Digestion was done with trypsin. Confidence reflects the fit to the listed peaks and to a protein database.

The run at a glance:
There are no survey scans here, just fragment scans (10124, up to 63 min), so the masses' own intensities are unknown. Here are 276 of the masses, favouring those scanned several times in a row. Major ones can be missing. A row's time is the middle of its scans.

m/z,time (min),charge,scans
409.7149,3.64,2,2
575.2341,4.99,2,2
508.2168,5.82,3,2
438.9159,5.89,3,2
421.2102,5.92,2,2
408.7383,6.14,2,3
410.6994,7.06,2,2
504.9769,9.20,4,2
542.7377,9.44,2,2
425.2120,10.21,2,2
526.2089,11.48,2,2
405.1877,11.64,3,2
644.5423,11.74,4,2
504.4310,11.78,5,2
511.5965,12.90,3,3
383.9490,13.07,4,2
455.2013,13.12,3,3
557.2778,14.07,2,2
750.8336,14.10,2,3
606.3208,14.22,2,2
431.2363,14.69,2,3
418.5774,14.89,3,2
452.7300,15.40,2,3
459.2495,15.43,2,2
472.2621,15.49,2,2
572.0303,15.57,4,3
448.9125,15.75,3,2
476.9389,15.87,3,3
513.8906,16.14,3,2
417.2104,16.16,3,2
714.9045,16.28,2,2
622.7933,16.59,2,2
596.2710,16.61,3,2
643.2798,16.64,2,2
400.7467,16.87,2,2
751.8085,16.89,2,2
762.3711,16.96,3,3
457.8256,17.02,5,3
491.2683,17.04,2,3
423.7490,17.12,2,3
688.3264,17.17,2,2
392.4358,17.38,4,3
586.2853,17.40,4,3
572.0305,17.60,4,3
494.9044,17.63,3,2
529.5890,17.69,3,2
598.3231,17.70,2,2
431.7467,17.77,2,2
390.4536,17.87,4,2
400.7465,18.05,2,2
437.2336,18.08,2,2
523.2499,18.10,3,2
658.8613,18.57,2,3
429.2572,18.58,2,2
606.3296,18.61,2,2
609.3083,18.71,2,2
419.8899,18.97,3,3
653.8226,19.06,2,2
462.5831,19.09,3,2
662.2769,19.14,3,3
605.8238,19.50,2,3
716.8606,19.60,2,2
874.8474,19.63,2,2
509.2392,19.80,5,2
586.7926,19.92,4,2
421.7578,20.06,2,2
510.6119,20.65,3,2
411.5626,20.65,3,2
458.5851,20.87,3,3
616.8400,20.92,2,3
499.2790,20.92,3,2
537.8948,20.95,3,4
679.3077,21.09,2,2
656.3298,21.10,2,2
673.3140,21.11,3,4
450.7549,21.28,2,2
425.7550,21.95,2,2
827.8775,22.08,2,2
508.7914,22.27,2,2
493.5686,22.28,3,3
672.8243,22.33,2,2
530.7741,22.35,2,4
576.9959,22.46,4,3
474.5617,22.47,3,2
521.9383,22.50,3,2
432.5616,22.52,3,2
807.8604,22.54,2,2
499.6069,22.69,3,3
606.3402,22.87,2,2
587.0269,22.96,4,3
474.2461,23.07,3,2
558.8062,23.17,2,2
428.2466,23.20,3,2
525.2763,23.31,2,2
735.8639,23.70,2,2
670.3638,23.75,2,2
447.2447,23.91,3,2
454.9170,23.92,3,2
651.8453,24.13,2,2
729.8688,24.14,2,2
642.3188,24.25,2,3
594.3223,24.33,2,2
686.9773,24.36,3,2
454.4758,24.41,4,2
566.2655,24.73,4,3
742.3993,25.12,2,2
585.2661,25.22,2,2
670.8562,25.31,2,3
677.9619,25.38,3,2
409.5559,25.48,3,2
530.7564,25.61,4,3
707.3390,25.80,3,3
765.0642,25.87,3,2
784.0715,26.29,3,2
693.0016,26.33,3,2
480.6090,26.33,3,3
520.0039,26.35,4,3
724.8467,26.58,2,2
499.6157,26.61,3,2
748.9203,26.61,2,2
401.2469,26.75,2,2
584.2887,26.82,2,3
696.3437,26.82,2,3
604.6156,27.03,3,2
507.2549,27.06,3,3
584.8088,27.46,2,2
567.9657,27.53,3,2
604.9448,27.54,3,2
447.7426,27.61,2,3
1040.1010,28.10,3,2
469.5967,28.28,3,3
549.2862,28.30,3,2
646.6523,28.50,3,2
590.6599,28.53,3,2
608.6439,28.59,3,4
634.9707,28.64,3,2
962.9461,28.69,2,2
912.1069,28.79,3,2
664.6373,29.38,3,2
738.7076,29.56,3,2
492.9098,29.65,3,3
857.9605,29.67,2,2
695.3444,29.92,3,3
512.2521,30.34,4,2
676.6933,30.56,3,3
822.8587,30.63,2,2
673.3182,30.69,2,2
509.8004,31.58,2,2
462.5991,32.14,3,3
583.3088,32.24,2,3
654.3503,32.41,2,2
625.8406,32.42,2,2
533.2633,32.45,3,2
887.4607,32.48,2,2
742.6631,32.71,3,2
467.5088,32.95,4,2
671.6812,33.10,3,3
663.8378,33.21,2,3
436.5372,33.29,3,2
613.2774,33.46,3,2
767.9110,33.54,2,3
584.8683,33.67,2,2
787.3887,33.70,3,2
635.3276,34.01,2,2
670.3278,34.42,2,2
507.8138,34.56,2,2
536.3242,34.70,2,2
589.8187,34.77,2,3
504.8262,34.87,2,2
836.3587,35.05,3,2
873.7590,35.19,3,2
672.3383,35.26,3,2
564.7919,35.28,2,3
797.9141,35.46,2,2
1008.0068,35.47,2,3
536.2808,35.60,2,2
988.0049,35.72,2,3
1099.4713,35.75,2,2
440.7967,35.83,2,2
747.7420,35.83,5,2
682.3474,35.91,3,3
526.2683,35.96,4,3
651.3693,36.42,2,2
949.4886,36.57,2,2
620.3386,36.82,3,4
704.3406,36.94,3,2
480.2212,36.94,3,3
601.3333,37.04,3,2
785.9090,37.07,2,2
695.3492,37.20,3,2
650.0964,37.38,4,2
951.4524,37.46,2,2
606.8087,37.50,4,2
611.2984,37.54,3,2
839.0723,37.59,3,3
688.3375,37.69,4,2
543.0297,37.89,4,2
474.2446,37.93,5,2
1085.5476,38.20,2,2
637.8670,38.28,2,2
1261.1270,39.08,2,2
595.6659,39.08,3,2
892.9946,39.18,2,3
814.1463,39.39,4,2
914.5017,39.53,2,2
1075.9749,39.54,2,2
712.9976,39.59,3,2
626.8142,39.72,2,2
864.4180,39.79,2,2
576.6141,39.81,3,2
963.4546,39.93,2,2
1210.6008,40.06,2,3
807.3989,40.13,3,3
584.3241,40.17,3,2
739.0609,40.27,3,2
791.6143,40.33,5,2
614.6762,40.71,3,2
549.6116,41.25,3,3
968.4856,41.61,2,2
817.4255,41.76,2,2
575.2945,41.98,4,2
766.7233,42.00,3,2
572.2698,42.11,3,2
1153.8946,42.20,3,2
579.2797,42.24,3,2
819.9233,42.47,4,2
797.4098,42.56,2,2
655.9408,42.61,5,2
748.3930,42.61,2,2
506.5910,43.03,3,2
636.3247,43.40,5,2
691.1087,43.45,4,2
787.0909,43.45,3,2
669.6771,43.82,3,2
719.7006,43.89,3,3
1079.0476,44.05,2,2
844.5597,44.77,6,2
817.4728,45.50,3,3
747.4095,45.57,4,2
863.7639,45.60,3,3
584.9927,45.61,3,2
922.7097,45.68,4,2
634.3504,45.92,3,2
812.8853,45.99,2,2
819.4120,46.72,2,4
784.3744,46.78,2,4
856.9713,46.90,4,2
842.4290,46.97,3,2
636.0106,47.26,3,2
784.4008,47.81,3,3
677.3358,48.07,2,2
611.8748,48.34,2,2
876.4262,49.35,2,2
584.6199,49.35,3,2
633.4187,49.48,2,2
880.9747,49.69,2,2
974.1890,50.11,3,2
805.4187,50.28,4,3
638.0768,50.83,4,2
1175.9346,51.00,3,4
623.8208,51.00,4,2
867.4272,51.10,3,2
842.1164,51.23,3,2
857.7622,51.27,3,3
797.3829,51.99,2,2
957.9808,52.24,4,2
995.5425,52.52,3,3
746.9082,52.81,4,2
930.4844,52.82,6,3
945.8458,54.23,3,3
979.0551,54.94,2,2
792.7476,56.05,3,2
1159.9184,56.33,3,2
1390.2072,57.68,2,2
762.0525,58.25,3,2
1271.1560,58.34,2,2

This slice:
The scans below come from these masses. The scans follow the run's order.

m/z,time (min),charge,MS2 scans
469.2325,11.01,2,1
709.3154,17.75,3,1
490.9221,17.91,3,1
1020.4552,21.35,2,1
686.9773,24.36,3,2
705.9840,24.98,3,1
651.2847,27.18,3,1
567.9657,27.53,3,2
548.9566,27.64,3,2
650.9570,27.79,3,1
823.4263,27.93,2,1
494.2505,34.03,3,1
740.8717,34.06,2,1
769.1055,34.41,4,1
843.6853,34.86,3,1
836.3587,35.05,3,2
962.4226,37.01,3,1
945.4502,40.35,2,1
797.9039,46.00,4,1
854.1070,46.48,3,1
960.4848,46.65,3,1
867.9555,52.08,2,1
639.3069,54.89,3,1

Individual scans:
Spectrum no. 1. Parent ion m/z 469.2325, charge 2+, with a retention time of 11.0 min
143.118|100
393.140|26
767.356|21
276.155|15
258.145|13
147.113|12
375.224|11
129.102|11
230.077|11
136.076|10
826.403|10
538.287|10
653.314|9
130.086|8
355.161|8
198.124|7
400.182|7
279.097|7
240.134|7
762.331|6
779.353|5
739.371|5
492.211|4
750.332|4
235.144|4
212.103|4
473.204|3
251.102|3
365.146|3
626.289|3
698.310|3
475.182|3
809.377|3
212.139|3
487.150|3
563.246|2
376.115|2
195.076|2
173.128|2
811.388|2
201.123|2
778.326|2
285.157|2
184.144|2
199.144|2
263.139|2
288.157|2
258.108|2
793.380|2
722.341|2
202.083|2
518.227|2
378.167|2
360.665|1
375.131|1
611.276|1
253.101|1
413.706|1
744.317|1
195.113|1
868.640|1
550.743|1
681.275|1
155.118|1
Potential peptides: {"[+57.0215]-INDYVEK": "90%"}
Fragment annotation:
- 129.10: y1-H2O+
- 130.09: y1-NH3+
- 136.08: imm Y
- 143.12: a1+
- 147.11: y1+
- 202.08: ND-CO internal
- 230.08: ND internal
- 235.14: YV-CO internal
- 251.10: DY-CO internal
- 258.15: y2-H2O+
- 263.14: YV internal
- 276.16: y2+
- 279.10: DY internal
- 285.16: b2+
- 375.22: y3+
- 378.17: DYV internal
- 393.14: NDY internal
- 400.18: b3+
- 492.21: NDYV internal
- 538.29: y4+
- 563.25: b4+
- 653.31: y5+
- 750.33: y6-NH3+
- 767.36: y6+

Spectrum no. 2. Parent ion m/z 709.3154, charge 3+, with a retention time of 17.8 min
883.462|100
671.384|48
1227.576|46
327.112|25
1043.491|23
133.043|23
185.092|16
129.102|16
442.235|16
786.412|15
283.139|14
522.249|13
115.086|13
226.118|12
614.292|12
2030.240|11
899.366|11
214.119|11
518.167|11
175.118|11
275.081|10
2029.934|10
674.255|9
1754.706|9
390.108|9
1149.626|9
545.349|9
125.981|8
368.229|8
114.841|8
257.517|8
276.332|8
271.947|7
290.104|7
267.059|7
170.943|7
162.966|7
Potential peptides: {"VNC[+57.0215]DQGPQPSC[+57.0215]PDGQTPLR": "90%"}
Fragment annotation:
- 133.04: imm C(cam)
- 175.12: y1+
- 185.09: PS internal
- 214.12: b2+
- 226.12: PQ internal
- 275.08: NC[+57.0215] internal
- 283.14: QGP internal
- 368.23: y3-NH3+
- 390.11: NC[+57.0215]D internal
- 442.24: y8++
- 518.17: NC[+57.0215]DQ internal
- 522.25: y9++
- 614.29: y11++
- 671.38: y6+
- 674.26: b6+
- 786.41: y7+
- 883.46: y8+
- 899.37: b8+
- 1043.49: y9+
- 1227.58: y11+

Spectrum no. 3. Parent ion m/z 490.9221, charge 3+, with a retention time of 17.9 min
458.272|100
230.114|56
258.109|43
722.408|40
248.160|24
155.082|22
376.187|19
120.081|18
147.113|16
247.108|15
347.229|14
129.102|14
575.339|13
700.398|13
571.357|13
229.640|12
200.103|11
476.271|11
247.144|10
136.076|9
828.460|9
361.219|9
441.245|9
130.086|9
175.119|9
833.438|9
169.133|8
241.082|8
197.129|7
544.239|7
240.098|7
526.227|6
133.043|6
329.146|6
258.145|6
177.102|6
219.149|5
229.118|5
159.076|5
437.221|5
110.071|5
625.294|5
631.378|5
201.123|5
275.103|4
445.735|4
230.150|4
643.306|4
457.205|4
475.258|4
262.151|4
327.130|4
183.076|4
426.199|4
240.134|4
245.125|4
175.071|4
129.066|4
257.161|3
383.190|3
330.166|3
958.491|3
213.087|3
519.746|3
Potential peptides: {"EQQASGQQKLPEK": "60%", "TGVSEFLLM[+15.9949]EVTK selected as M+1": "20%"}
More than one peptide fits the precursor and some of the fragments.
Fragment annotation under the best match:
- 129.10: y1-H2O+
- 130.09: y1-NH3+
- 147.11: y1+
- 230.11: a2+
- 240.10: b2-H2O+
- 241.08: b2-NH3+
- 258.11: b2+
- 258.15: y2-H2O+
- 457.21: b4+
- 526.23: b5-H2O+
- 544.24: b5+

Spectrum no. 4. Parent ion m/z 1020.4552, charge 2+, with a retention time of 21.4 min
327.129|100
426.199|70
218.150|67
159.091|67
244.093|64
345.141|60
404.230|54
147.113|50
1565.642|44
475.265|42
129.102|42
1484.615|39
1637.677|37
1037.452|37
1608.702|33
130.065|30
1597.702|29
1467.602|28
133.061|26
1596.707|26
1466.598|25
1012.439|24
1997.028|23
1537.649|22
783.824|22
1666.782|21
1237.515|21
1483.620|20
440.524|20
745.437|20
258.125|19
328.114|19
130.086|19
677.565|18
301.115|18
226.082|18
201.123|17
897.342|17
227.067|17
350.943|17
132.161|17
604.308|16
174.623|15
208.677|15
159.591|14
Potential peptides: {"DQTVIQNTDGNNNEAWAK with a sodium ion in place of a proton (+21.982 Da) (unlocalised)": "90%"}
Fragment annotation:
- 129.10: y1-H2O+
- 130.09: y1-NH3+
- 147.11: y1+
- 159.09: imm W
- 201.12: y2-NH3+
- 218.15: y2+
- 226.08: b2-H2O+
- 227.07: b2-NH3+
- 244.09: b2+
- 258.13: AW internal
- 327.13: b3-H2O+
- 328.11: b3-NH3+
- 345.14: b3+
- 404.23: y3+
- 426.20: b4-H2O+
- 475.27: y4+
- 604.31: y5+
- 1037.45: b9+
- 1466.60: y13-NH3+
- 1467.60: y13-NH3+ isotope
- 1483.62: y13+
- 1537.65: a14+
- 1565.64: b14+
- 1596.71: y14+
- 1597.70: y14+ isotope

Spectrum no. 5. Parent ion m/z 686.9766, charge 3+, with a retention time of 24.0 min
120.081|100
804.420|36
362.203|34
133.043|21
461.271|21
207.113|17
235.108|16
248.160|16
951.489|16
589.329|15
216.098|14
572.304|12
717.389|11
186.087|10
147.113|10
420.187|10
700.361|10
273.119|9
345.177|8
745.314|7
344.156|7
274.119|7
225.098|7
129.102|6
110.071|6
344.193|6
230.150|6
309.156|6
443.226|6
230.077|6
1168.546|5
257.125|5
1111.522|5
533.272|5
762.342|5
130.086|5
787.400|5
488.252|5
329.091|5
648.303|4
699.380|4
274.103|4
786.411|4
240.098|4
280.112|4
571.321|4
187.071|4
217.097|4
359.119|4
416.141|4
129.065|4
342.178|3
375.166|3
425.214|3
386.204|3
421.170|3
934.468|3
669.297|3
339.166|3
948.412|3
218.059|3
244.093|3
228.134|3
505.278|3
Potential peptides: {"FSGELNNEGC[+57.0215]FSQQVNTK": "99%"}
Fragment annotation:
- 120.08: imm F
- 129.10: y1-H2O+
- 130.09: y1-NH3+
- 133.04: imm C(cam)
- 147.11: y1+
- 187.07: GE internal
- 207.11: a2+
- 216.10: SQ internal
- 217.10: b2-H2O+
- 218.06: GC[+57.0215] internal
- 228.13: LN internal
- 230.15: y2-H2O+
- 235.11: b2+
- 244.09: NE internal
- 248.16: y2+
- 257.13: QQ internal
- 274.10: SGE internal
- 274.12: b3-H2O+
- 342.18: LNN internal
- 344.16: SQQ internal
- 344.19: y3-H2O+
- 345.18: y3-NH3+
- 362.20: y3+
- 421.17: b4+
- 443.23: SQQV internal
- 461.27: y4+
- 571.32: y5-H2O+
- 572.30: y5-NH3+
- 589.33: y5+
- 648.30: b6+
- 699.38: y6-H2O+
- 700.36: y6-NH3+
- 717.39: y6+
- 745.31: b7-NH3+
- 762.34: b7+
- 786.41: y7-H2O+
- 787.40: y7-NH3+
- 804.42: y7+
- 934.47: y8-NH3+
- 948.41: b9+
- 951.49: y8+
- 1111.52: y9+
- 1168.55: y10+

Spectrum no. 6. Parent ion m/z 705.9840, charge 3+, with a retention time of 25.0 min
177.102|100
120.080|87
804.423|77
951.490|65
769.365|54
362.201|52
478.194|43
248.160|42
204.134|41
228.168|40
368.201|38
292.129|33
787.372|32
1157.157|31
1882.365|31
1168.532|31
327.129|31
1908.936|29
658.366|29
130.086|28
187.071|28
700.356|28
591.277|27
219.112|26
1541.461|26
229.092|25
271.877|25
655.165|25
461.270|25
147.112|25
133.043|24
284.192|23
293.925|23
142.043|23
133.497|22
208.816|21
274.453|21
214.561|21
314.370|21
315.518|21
Compared with scan 5, the neutral mass is about 57.02 Da heavier. The peaks in common include that scan's y1+, y2+, y3+, y4+, y7+, y8+ and y10+. Moved by the same mass: that scan's b2+ to 292.13, b4+ to 478.19.
Potential peptides: {"[+57.0215]-FSGELNNEGC[+57.0215]FSQQVNTK": "70%"}
Fragment annotation:
- 120.08: imm F
- 130.09: y1-NH3+
- 133.04: imm C(cam)
- 147.11: y1+
- 177.10: a1+
- 187.07: GE internal
- 229.09: NN internal
- 248.16: y2+
- 292.13: b2+
- 362.20: y3+
- 461.27: y4+
- 478.19: b4+
- 591.28: b5+
- 700.36: y6-NH3+
- 804.42: y7+
- 951.49: y8+
- 1168.53: y10+

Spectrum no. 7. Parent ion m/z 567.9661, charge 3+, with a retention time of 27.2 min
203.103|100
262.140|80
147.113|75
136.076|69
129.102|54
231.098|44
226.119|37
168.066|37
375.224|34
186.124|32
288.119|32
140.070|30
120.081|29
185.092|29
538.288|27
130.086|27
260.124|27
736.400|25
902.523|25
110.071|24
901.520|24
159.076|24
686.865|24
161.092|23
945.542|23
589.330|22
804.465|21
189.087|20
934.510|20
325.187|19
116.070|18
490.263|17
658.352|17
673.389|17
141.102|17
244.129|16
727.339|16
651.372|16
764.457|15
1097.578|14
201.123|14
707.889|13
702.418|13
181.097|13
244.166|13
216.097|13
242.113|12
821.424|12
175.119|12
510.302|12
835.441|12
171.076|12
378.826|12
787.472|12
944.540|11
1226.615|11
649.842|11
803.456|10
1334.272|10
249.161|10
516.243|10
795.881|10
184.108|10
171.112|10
Potential peptides: {"[+57.0215]-TEVSNNHVLIYLDK": "35%", "TEVSNNH[+57.0215]VLIYLDK": "35%"}
Positional isomers that this scan does not fully resolve.
Fragment annotation under the best match:
- 110.07: imm H
- 129.10: y1-H2O+
- 130.09: y1-NH3+
- 136.08: imm Y
- 147.11: y1+
- 159.08: b1+
- 244.13: y2-H2O+
- 260.12: a2+
- 262.14: y2+
- 288.12: b2+
- 375.22: y3+
- 538.29: y4+
- 649.84: y11-NH3++
- 651.37: y5+
- 658.35: y11++
- 707.89: y12++
- 764.46: y6+

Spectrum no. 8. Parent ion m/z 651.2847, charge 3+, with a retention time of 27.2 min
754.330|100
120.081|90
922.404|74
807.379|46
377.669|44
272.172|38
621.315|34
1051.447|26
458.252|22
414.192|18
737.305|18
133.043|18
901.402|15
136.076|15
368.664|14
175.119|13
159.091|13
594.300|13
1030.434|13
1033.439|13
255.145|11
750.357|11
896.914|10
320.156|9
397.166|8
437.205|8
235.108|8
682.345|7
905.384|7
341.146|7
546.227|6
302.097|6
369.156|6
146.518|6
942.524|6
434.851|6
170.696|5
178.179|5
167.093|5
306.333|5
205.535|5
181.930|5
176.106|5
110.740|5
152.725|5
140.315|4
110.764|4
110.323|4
Potential peptides: {"C[+57.0215]PRPQDFEN[+0.9840]GEYWPR": "40%"}
Fragment annotation:
- 120.08: imm F
- 133.04: a1+
- 136.08: imm Y
- 159.09: imm W
- 175.12: y1+
- 255.15: y2-NH3+
- 272.17: y2+
- 302.10: EN[+0.9840]G internal
- 320.16: b5++
- 341.15: PQD internal
- 368.66: b6-H2O++
- 369.16: b6-NH3++
- 377.67: b6++
- 397.17: b3-NH3+
- 414.19: b3+
- 458.25: y3+
- 594.30: PRPQD internal
- 621.32: y4+
- 737.31: b6-NH3+
- 750.36: y5+
- 754.33: b6+
- 807.38: y6+
- 901.40: b7+
- 905.38: y7-NH3+
- 922.40: y7+
- 1030.43: b8+
- 1033.44: y8-H2O+
- 1051.45: y8+

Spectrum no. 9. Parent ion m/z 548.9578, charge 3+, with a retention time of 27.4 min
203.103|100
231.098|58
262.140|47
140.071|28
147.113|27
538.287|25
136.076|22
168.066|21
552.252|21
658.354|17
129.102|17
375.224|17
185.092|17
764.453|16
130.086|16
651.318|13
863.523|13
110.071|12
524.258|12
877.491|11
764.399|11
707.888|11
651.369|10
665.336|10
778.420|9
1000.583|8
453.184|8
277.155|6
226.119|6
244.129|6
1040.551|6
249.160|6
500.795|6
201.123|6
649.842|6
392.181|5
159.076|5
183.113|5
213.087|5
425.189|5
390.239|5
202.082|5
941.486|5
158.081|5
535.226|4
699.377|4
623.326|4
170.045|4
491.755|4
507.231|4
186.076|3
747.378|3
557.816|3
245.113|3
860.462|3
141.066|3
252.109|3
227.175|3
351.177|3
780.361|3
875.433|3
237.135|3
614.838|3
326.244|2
Potential peptides: {"TEVSNNHVLIYLDK": "99%"}
Fragment annotation:
- 110.07: imm H
- 129.10: y1-H2O+
- 130.09: y1-NH3+
- 136.08: imm Y
- 147.11: y1+
- 202.08: SN internal
- 203.10: a2+
- 213.09: b2-H2O+
- 227.18: LI internal
- 231.10: b2+
- 237.14: HV internal
- 244.13: y2-H2O+
- 245.11: y2-NH3+
- 249.16: IY-CO internal
- 252.11: NH internal
- 262.14: y2+
- 277.16: IY internal
- 326.24: VLI internal
- 351.18: NHV internal
- 375.22: y3+
- 390.24: LIY internal
- 392.18: YLD internal
- 453.18: SNNH internal
- 500.80: y8++
- 538.29: y4+
- 557.82: y9++
- 614.84: y10++
- 649.84: y11-NH3++
- 651.37: y5+
- 658.35: y11++
- 699.38: y12-NH3++
- 707.89: y12++
- 764.45: y6+
- 863.52: y7+
- 1000.58: y8+

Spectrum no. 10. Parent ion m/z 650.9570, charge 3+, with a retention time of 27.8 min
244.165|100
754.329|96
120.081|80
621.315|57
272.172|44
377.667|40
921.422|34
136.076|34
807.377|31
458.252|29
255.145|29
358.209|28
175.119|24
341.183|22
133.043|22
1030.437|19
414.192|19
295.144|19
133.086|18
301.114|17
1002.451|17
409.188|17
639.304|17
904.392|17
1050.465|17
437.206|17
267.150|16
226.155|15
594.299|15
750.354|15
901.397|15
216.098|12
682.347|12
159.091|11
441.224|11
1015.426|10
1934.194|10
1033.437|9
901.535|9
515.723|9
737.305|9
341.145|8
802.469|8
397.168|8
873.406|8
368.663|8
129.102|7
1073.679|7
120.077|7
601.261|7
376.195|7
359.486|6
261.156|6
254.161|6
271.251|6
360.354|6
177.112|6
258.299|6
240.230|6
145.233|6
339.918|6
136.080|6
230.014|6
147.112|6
Potential peptides: {"C[+57.0215]PRPQDFENGEYWPR": "99%"}
Fragment annotation:
- 120.08: imm F
- 133.04: a1+
- 136.08: imm Y
- 159.09: imm W
- 175.12: y1+
- 254.16: y2-H2O+
- 255.15: y2-NH3+
- 272.17: y2+
- 301.11: ENG internal
- 341.15: PQD internal
- 368.66: b6-H2O++
- 377.67: b6++
- 397.17: b3-NH3+
- 414.19: b3+
- 441.22: y3-NH3+
- 458.25: y3+
- 515.72: b8++
- 594.30: PRPQD internal
- 601.26: b10++
- 621.32: y4+
- 639.30: b5+
- 737.31: b6-NH3+
- 750.35: y5+
- 754.33: b6+
- 807.38: y6+
- 873.41: a7+
- 901.40: b7+
- 904.39: y7-NH3+
- 921.42: y7+
- 1002.45: a8+
- 1030.44: b8+
- 1033.44: y8-NH3+
- 1050.47: y8+

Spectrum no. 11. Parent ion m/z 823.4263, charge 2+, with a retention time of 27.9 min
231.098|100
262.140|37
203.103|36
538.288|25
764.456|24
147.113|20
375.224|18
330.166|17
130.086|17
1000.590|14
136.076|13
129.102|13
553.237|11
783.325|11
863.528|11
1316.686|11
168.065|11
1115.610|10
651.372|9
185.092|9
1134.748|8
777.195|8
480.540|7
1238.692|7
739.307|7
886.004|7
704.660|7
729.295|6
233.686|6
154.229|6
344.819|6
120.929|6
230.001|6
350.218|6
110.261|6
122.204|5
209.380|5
Against scan 9, the neutral mass is about 0.99 Da heavier. Shared peaks include that scan's y1+, y2+, y3+, y4+, y5+, y6+, y7+ and y8+.
Potential peptides: {"TEVSNN[+0.9840]HVLIYLDK": "95%"}
Fragment annotation:
- 129.10: y1-H2O+
- 130.09: y1-NH3+
- 136.08: imm Y
- 147.11: y1+
- 203.10: a2+
- 231.10: b2+
- 262.14: y2+
- 330.17: b3+
- 350.22: HVL internal
- 375.22: y3+
- 538.29: y4+
- 651.37: y5+
- 764.46: y6+
- 783.33: b7+
- 863.53: y7+
- 1000.59: y8+
- 1115.61: y9+
- 1316.69: y11+

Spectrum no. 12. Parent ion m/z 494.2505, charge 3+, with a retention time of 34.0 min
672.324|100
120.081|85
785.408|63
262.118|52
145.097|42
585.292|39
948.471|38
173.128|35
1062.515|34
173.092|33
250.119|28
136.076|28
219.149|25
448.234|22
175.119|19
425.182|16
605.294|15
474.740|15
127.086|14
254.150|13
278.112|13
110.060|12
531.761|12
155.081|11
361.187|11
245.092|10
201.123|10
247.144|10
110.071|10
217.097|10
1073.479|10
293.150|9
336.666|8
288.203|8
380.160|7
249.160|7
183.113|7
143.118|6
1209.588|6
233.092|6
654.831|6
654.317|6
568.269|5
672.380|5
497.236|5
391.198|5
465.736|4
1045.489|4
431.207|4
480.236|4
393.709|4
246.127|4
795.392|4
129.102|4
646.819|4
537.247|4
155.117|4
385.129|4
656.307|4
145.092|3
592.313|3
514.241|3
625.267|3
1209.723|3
Potential peptides: {"ATVFNYLSHC[+57.0215]IR": "99%"}
Fragment annotation:
- 110.07: imm H
- 120.08: imm F
- 136.08: imm Y
- 145.10: a2+
- 155.08: b2-H2O+
- 173.09: b2+
- 173.13: TV-CO internal
- 175.12: y1+
- 183.11: TV-H2O internal
- 201.12: TV internal
- 219.15: VF-CO internal
- 247.14: VF internal
- 250.12: NY-CO internal
- 254.15: b3-H2O+
- 262.12: FN internal
- 278.11: NY internal
- 288.20: y2+
- 293.15: y4++
- 336.67: y5++
- 361.19: VFN internal
- 385.13: SHC[+57.0215] internal
- 391.20: NYL internal
- 425.18: FNY internal
- 431.21: y3-NH3+
- 448.23: y3+
- 465.74: y7-H2O++
- 474.74: y7++
- 531.76: y8++
- 568.27: y4-NH3+
- 585.29: y4+
- 605.29: y9++
- 654.32: y5-H2O+
- 654.83: y10++
- 672.32: y5+
- 785.41: y6+
- 948.47: y7+
- 1045.49: y8-NH3+
- 1062.52: y8+
- 1209.59: y9+

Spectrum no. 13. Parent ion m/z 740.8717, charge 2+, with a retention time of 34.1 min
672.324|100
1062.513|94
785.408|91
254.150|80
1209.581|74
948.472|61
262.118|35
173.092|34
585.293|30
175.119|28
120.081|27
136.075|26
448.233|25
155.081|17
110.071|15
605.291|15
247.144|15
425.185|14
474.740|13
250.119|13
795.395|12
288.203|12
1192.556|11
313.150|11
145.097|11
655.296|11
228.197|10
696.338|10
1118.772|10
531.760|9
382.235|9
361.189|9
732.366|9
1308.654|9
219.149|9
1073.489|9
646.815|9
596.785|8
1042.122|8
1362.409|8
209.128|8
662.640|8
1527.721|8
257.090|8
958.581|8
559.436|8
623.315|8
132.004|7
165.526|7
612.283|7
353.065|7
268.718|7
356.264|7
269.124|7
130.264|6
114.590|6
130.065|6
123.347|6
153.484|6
The same neutral mass as scan 12, in a different charge state and at about the same time. The peaks in common include that scan's y5+, y6+, y7+, y7++, y8+, y8++, y9+ and y9++.
Potential peptides: {"ATVFNYLSHC[+57.0215]IR": "99%"}
Fragment annotation:
- 110.07: imm H
- 120.08: imm F
- 136.08: imm Y
- 145.10: a2+
- 155.08: b2-H2O+
- 173.09: b2+
- 175.12: y1+
- 219.15: VF-CO internal
- 247.14: VF internal
- 254.15: b3-H2O+
- 262.12: FN internal
- 288.20: y2+
- 361.19: VFN internal
- 425.19: FNY internal
- 448.23: y3+
- 474.74: y7++
- 531.76: y8++
- 585.29: y4+
- 596.79: y9-NH3++
- 605.29: y9++
- 655.30: y5-NH3+
- 672.32: y5+
- 696.34: b6+
- 785.41: y6+
- 948.47: y7+
- 1062.51: y8+
- 1192.56: y9-NH3+
- 1209.58: y9+
- 1308.65: y10+

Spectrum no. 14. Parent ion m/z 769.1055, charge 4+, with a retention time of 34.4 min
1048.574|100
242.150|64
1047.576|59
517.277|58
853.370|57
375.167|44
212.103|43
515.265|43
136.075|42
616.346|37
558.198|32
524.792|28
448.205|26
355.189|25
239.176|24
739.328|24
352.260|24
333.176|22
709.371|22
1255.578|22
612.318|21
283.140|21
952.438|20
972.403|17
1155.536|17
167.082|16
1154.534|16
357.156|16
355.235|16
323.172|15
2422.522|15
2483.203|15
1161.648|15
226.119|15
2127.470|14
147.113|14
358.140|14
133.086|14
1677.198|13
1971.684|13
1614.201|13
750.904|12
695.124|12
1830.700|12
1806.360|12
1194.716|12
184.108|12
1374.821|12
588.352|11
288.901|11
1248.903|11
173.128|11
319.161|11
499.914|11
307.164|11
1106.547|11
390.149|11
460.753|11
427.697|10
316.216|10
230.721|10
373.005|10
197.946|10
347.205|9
Potential peptides: {"IQLC[+57.0215]PPPPQVPNAC[+57.0215]DMTTTVNYQDGEK": "99%"}
Fragment annotation:
- 136.08: imm Y
- 147.11: y1+
- 242.15: b2+
- 283.14: PNA internal
- 323.17: PPQ internal
- 333.18: y3+
- 355.24: b3+
- 448.21: y4+
- 515.27: b4+
- 517.28: PPPPQ internal
- 558.20: PNAC[+57.0215]D internal
- 612.32: b5+
- 616.35: PPPPQV internal
- 709.37: b6+
- 739.33: y6+
- 853.37: y7+
- 952.44: y8+
- 972.40: y17++
- 1154.53: y10+
- 1155.54: y10+ isotope
- 1255.58: y11+

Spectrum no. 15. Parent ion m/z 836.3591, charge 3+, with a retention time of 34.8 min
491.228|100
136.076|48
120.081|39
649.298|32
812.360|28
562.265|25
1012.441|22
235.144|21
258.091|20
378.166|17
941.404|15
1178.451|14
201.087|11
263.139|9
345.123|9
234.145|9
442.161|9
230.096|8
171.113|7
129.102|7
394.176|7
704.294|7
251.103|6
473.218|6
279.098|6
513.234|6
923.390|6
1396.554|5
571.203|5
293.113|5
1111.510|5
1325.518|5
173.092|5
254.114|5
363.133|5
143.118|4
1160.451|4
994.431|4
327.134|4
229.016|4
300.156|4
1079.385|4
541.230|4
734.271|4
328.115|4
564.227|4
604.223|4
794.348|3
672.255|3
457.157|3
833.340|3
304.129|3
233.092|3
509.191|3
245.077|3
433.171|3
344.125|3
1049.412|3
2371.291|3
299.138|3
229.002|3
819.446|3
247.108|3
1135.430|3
Potential peptides: {"VYDYYETDEFAVAEYSAPC[+57.0215]SK": "99%"}
Fragment annotation:
- 120.08: imm F
- 129.10: y1-H2O+
- 136.08: imm Y
- 143.12: AV-CO internal
- 171.11: AV internal
- 173.09: AE-CO internal
- 201.09: AE internal
- 230.10: PC[+57.0215]-CO internal
- 233.09: YS-H2O internal
- 234.15: y2+
- 235.14: a2+
- 245.08: DE internal
- 251.10: YS internal
- 258.09: PC[+57.0215] internal
- 263.14: b2+
- 279.10: YD internal
- 293.11: YE internal
- 299.14: YY-CO internal
- 300.16: VAE internal
- 327.13: YY internal
- 345.12: PC[+57.0215]S internal
- 378.17: b3+
- 394.18: y3+
- 442.16: YDY internal
- 473.22: y4-H2O+
- 491.23: y4+
- 509.19: YETD internal
- 513.23: a4+
- 541.23: b4+
- 562.27: y5+
- 571.20: DYYE internal
- 649.30: y6+
- 704.29: b5+
- 794.35: y7-H2O+
- 812.36: y7+
- 833.34: b6+
- 923.39: y8-H2O+
- 941.40: y8+
- 994.43: y9-H2O+
- 1012.44: y9+
- 1049.41: b8+
- 1111.51: y10+
- 1160.45: b9-H2O+
- 1178.45: b9+
- 1325.52: b10+
- 1396.55: b11+

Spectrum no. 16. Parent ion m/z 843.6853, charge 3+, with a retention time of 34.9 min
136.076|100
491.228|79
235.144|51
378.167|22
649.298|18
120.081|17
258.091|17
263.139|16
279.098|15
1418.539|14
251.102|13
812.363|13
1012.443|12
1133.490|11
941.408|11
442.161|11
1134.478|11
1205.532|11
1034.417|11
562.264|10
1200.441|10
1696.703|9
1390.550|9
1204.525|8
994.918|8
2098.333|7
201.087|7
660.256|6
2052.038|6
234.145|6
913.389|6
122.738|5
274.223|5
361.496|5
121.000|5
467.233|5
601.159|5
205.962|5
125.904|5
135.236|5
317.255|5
Relative to scan 15, the neutral mass is about 21.98 Da heavier. The peaks in common include scan 15's b3+, y2+, y4+, y5+, y6+, y7+, y8+ and y9+. Moved by the same mass: scan 15's b9+ to 1200.44, b11+ to 1418.54.
Potential peptides: {"VYDYYETDEFAVAEYSAPC[+57.0215]SK, carrying a sodium ion in place of a proton (+21.982 Da) at an undetermined site": "90%"}
Fragment annotation:
- 120.08: imm F
- 136.08: imm Y
- 201.09: AE internal
- 234.15: y2+
- 235.14: a2+
- 251.10: YS internal
- 258.09: PC[+57.0215] internal
- 263.14: b2+
- 279.10: YD internal
- 378.17: b3+
- 442.16: YDY internal
- 491.23: y4+
- 562.26: y5+
- 649.30: y6+
- 812.36: y7+
- 913.39: y16++
- 941.41: y8+
- 994.92: y17++
- 1012.44: y9+
- 1200.44: b9+
- 1390.55: a11+
- 1418.54: b11+
- 1696.70: y15+

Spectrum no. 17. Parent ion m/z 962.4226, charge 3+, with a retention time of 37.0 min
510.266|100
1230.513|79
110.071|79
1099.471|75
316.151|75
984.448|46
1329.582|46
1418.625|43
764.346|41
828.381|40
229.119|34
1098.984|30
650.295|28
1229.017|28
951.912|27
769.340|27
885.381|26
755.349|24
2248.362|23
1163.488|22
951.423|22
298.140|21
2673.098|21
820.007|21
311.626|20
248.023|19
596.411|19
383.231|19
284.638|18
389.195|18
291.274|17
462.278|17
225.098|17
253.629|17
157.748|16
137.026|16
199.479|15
Potential peptides: {"IDSLMEN[+0.9840]DREQSHVMDVMEDSFTR": "55%", "IDSLMENDREQ[+0.9840]SHVMDVMEDSFTR": "15%", "IDSLMENDR[+0.9840]EQSHVMDVMEDSFTR": "10%"}
Positional isomers that this scan does not fully resolve.
Fragment annotation under the best match:
- 110.07: imm H
- 225.10: SH internal
- 229.12: b2+
- 298.14: b3-H2O+
- 316.15: b3+
- 510.27: y4+
- 828.38: b14++
- 885.38: y7+
- 984.45: y8+
- 1098.98: y18++
- 1099.47: y9+
- 1163.49: y19++
- 1229.02: y20++
- 1230.51: y10+
- 1329.58: y11+

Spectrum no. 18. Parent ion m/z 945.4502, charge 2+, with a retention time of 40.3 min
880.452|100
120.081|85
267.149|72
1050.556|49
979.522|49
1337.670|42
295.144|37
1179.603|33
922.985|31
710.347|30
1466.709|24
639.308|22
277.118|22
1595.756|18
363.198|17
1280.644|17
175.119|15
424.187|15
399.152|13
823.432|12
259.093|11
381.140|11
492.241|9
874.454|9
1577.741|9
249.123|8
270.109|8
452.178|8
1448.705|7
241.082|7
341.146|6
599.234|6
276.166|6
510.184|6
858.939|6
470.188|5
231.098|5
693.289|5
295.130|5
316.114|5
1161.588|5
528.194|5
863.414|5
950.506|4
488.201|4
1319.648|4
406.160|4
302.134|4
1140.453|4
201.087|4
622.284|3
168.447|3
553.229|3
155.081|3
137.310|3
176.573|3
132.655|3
Potential peptides: {"FFEEGTEAVGLAFESTR": "99%"}
Fragment annotation:
- 120.08: imm F
- 175.12: y1+
- 201.09: EA internal
- 231.10: TE internal
- 241.08: EE-H2O internal
- 249.12: FE-CO internal
- 259.09: EE internal
- 267.15: a2+
- 276.17: y2+
- 277.12: FE internal
- 295.14: b2+
- 302.13: TEA internal
- 316.11: EEG internal
- 363.20: y3+
- 406.16: FEE internal
- 424.19: b3+
- 492.24: y4+
- 553.23: b4+
- 622.28: y5-NH3+
- 639.31: y5+
- 693.29: b6-H2O+
- 710.35: y6+
- 823.43: y7+
- 880.45: y8+
- 979.52: y9+
- 1050.56: y10+
- 1161.59: y11-H2O+
- 1179.60: y11+
- 1280.64: y12+
- 1319.65: y13-H2O+
- 1337.67: y13+
- 1448.71: y14-H2O+
- 1466.71: y14+
- 1577.74: y15-H2O+
- 1595.76: y15+

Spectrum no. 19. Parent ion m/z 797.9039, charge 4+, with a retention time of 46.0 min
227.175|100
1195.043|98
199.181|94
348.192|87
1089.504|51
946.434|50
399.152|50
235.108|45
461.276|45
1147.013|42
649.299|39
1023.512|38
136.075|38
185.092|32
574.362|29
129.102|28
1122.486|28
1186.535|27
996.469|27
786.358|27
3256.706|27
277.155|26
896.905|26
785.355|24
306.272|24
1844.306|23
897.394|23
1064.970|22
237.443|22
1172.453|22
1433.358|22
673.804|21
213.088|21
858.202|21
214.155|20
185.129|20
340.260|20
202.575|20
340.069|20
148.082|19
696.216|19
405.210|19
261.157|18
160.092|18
Potential peptides: {"LLIYAILPDGEVVGDSARYEVEHC[+57.0215]LDNK": "90%"}
Fragment annotation:
- 129.10: y1-H2O+
- 136.08: imm Y
- 185.09: PD-CO internal
- 185.13: AI internal
- 199.18: a2+
- 213.09: PD internal
- 227.18: b2+
- 235.11: YA internal
- 261.16: y2+
- 277.16: IY internal
- 340.26: b3+
- 348.19: IYA internal
- 399.15: PDGE internal
- 461.28: LIYA internal
- 574.36: b5+
- 649.30: y5+
- 786.36: y6+
- 896.91: y15++
- 897.39: y7-H2O+
- 946.43: y16++
- 1186.54: y21-NH3++
- 1195.04: y21++

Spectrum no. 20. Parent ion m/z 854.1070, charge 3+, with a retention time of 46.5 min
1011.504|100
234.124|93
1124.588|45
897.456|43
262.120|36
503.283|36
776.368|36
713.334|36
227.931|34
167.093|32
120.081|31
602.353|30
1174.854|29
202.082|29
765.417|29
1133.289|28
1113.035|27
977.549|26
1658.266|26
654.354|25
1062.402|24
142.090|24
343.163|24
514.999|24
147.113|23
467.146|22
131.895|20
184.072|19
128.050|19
Potential peptides: {"NFVASH[+57.0215]IANILNSEDLYVQDLK": "35%"}
Fragment annotation:
- 120.08: imm F
- 147.11: y1+
- 184.07: NS-H2O internal
- 202.08: NS internal
- 234.12: a2+
- 262.12: b2+
- 343.16: VQD internal
- 503.28: y4+
- 602.35: y5+
- 713.33: b6+
- 765.42: y6+
- 897.46: b8+
- 1011.50: b9+
- 1124.59: b10+

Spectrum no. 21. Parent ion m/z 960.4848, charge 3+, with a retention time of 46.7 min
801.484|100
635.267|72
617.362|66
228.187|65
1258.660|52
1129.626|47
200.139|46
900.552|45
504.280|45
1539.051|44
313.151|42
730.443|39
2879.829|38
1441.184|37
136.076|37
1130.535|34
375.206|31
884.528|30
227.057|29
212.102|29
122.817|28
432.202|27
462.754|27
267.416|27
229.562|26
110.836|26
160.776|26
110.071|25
Potential peptides: {"QVFFHPLYNPNTYENDVALLELSR": "90%"}
Fragment annotation:
- 110.07: imm H
- 136.08: imm Y
- 200.14: a2+
- 212.10: NP internal
- 313.15: PNT internal
- 375.21: b3+
- 432.20: FFH internal
- 504.28: y4+
- 617.36: y5+
- 730.44: y6+
- 801.48: y7+
- 900.55: y8+
- 1129.63: y10+
- 1258.66: y11+

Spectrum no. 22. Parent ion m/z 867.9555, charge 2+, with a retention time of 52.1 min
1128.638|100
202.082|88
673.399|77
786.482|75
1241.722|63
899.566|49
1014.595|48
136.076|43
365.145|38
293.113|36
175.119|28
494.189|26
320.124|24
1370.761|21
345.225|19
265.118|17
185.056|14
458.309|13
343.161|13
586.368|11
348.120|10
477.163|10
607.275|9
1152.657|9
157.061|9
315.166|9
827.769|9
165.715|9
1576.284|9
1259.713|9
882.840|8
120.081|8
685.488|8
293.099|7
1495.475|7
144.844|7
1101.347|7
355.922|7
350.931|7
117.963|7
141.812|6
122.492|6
Potential peptides: {"SNYELNDILSQLGIR": "99%"}
Fragment annotation:
- 136.08: imm Y
- 175.12: y1+
- 185.06: b2-NH3+
- 202.08: b2+
- 265.12: YE-CO internal
- 293.11: YE internal
- 343.16: LND internal
- 345.23: y3+
- 348.12: b3-NH3+
- 365.15: b3+
- 458.31: y4+
- 477.16: b4-NH3+
- 494.19: b4+
- 586.37: y5+
- 607.28: b5+
- 673.40: y6+
- 786.48: y7+
- 899.57: y8+
- 1014.60: y9+
- 1128.64: y10+
- 1241.72: y11+
- 1370.76: y12+

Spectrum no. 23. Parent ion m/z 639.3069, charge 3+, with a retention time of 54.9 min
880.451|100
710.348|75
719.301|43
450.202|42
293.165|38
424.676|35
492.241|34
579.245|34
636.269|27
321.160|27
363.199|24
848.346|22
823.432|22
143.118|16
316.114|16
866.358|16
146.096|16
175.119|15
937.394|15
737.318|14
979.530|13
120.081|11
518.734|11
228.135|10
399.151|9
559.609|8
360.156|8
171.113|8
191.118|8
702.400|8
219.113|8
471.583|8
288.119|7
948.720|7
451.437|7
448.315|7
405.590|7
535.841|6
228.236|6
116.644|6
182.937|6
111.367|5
Compared with scan 18, the neutral mass is about 26.01 Da heavier. Recurring here: scan 18's y1+, y3+, y4+, y6+, y7+, y8+ and y9+. Shifted by that mass: that scan's b2+ to 321.16, b3+ to 450.20, b4+ to 579.25.
Potential peptides: {"[+26.0157]-FFEEGTEAVGLAFESTR": "85%"}
Fragment annotation:
- 120.08: imm F
- 143.12: AV-CO internal
- 146.10: a1+
- 171.11: AV internal
- 175.12: y1+
- 191.12: AF-CO internal
- 219.11: AF internal
- 228.14: AVG internal
- 288.12: EGT internal
- 293.17: a2+
- 316.11: EEG internal
- 321.16: b2+
- 363.20: y3+
- 450.20: b3+
- 492.24: y4+
- 579.25: b4+
- 636.27: b5+
- 710.35: y6+
- 719.30: b6-H2O+
- 737.32: b6+
- 823.43: y7+
- 848.35: b7-H2O+
- 866.36: b7+
- 880.45: y8+
- 937.39: b8+
- 979.53: y9+

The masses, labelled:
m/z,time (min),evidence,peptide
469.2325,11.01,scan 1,[+57.0215]-INDYVEK
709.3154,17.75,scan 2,VNC[+57.0215]DQGPQPSC[+57.0215]PDGQTPLR
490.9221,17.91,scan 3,EQQASGQQKLPEK (uncertain)
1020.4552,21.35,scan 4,DQTVIQNTDGNNNEAWAK with a sodium ion in place of a proton (+21.982 Da) (unlocalised)
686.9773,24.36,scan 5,FSGELNNEGC[+57.0215]FSQQVNTK
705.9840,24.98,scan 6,[+57.0215]-FSGELNNEGC[+57.0215]FSQQVNTK (uncertain)
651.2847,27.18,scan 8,C[+57.0215]PRPQDFEN[+0.9840]GEYWPR (only a guess)
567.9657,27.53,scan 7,[+57.0215]-TEVSNNHVLIYLDK (only a guess)
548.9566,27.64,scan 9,TEVSNNHVLIYLDK
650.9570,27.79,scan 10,C[+57.0215]PRPQDFENGEYWPR
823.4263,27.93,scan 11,TEVSNN[+0.9840]HVLIYLDK
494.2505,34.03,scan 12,ATVFNYLSHC[+57.0215]IR
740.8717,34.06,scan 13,ATVFNYLSHC[+57.0215]IR
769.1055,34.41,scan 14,IQLC[+57.0215]PPPPQVPNAC[+57.0215]DMTTTVNYQDGEK
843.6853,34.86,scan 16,"VYDYYETDEFAVAEYSAPC[+57.0215]SK, carrying a sodium ion in place of a proton (+21.982 Da) at an undetermined site"
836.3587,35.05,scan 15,VYDYYETDEFAVAEYSAPC[+57.0215]SK
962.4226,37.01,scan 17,IDSLMEN[+0.9840]DREQSHVMDVMEDSFTR (uncertain)
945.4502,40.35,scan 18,FFEEGTEAVGLAFESTR
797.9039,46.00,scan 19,LLIYAILPDGEVVGDSARYEVEHC[+57.0215]LDNK
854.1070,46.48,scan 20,NFVASH[+57.0215]IANILNSEDLYVQDLK (only a guess)
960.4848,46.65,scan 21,QVFFHPLYNPNTYENDVALLELSR
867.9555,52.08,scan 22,SNYELNDILSQLGIR
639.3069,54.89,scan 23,[+26.0157]-FFEEGTEAVGLAFESTR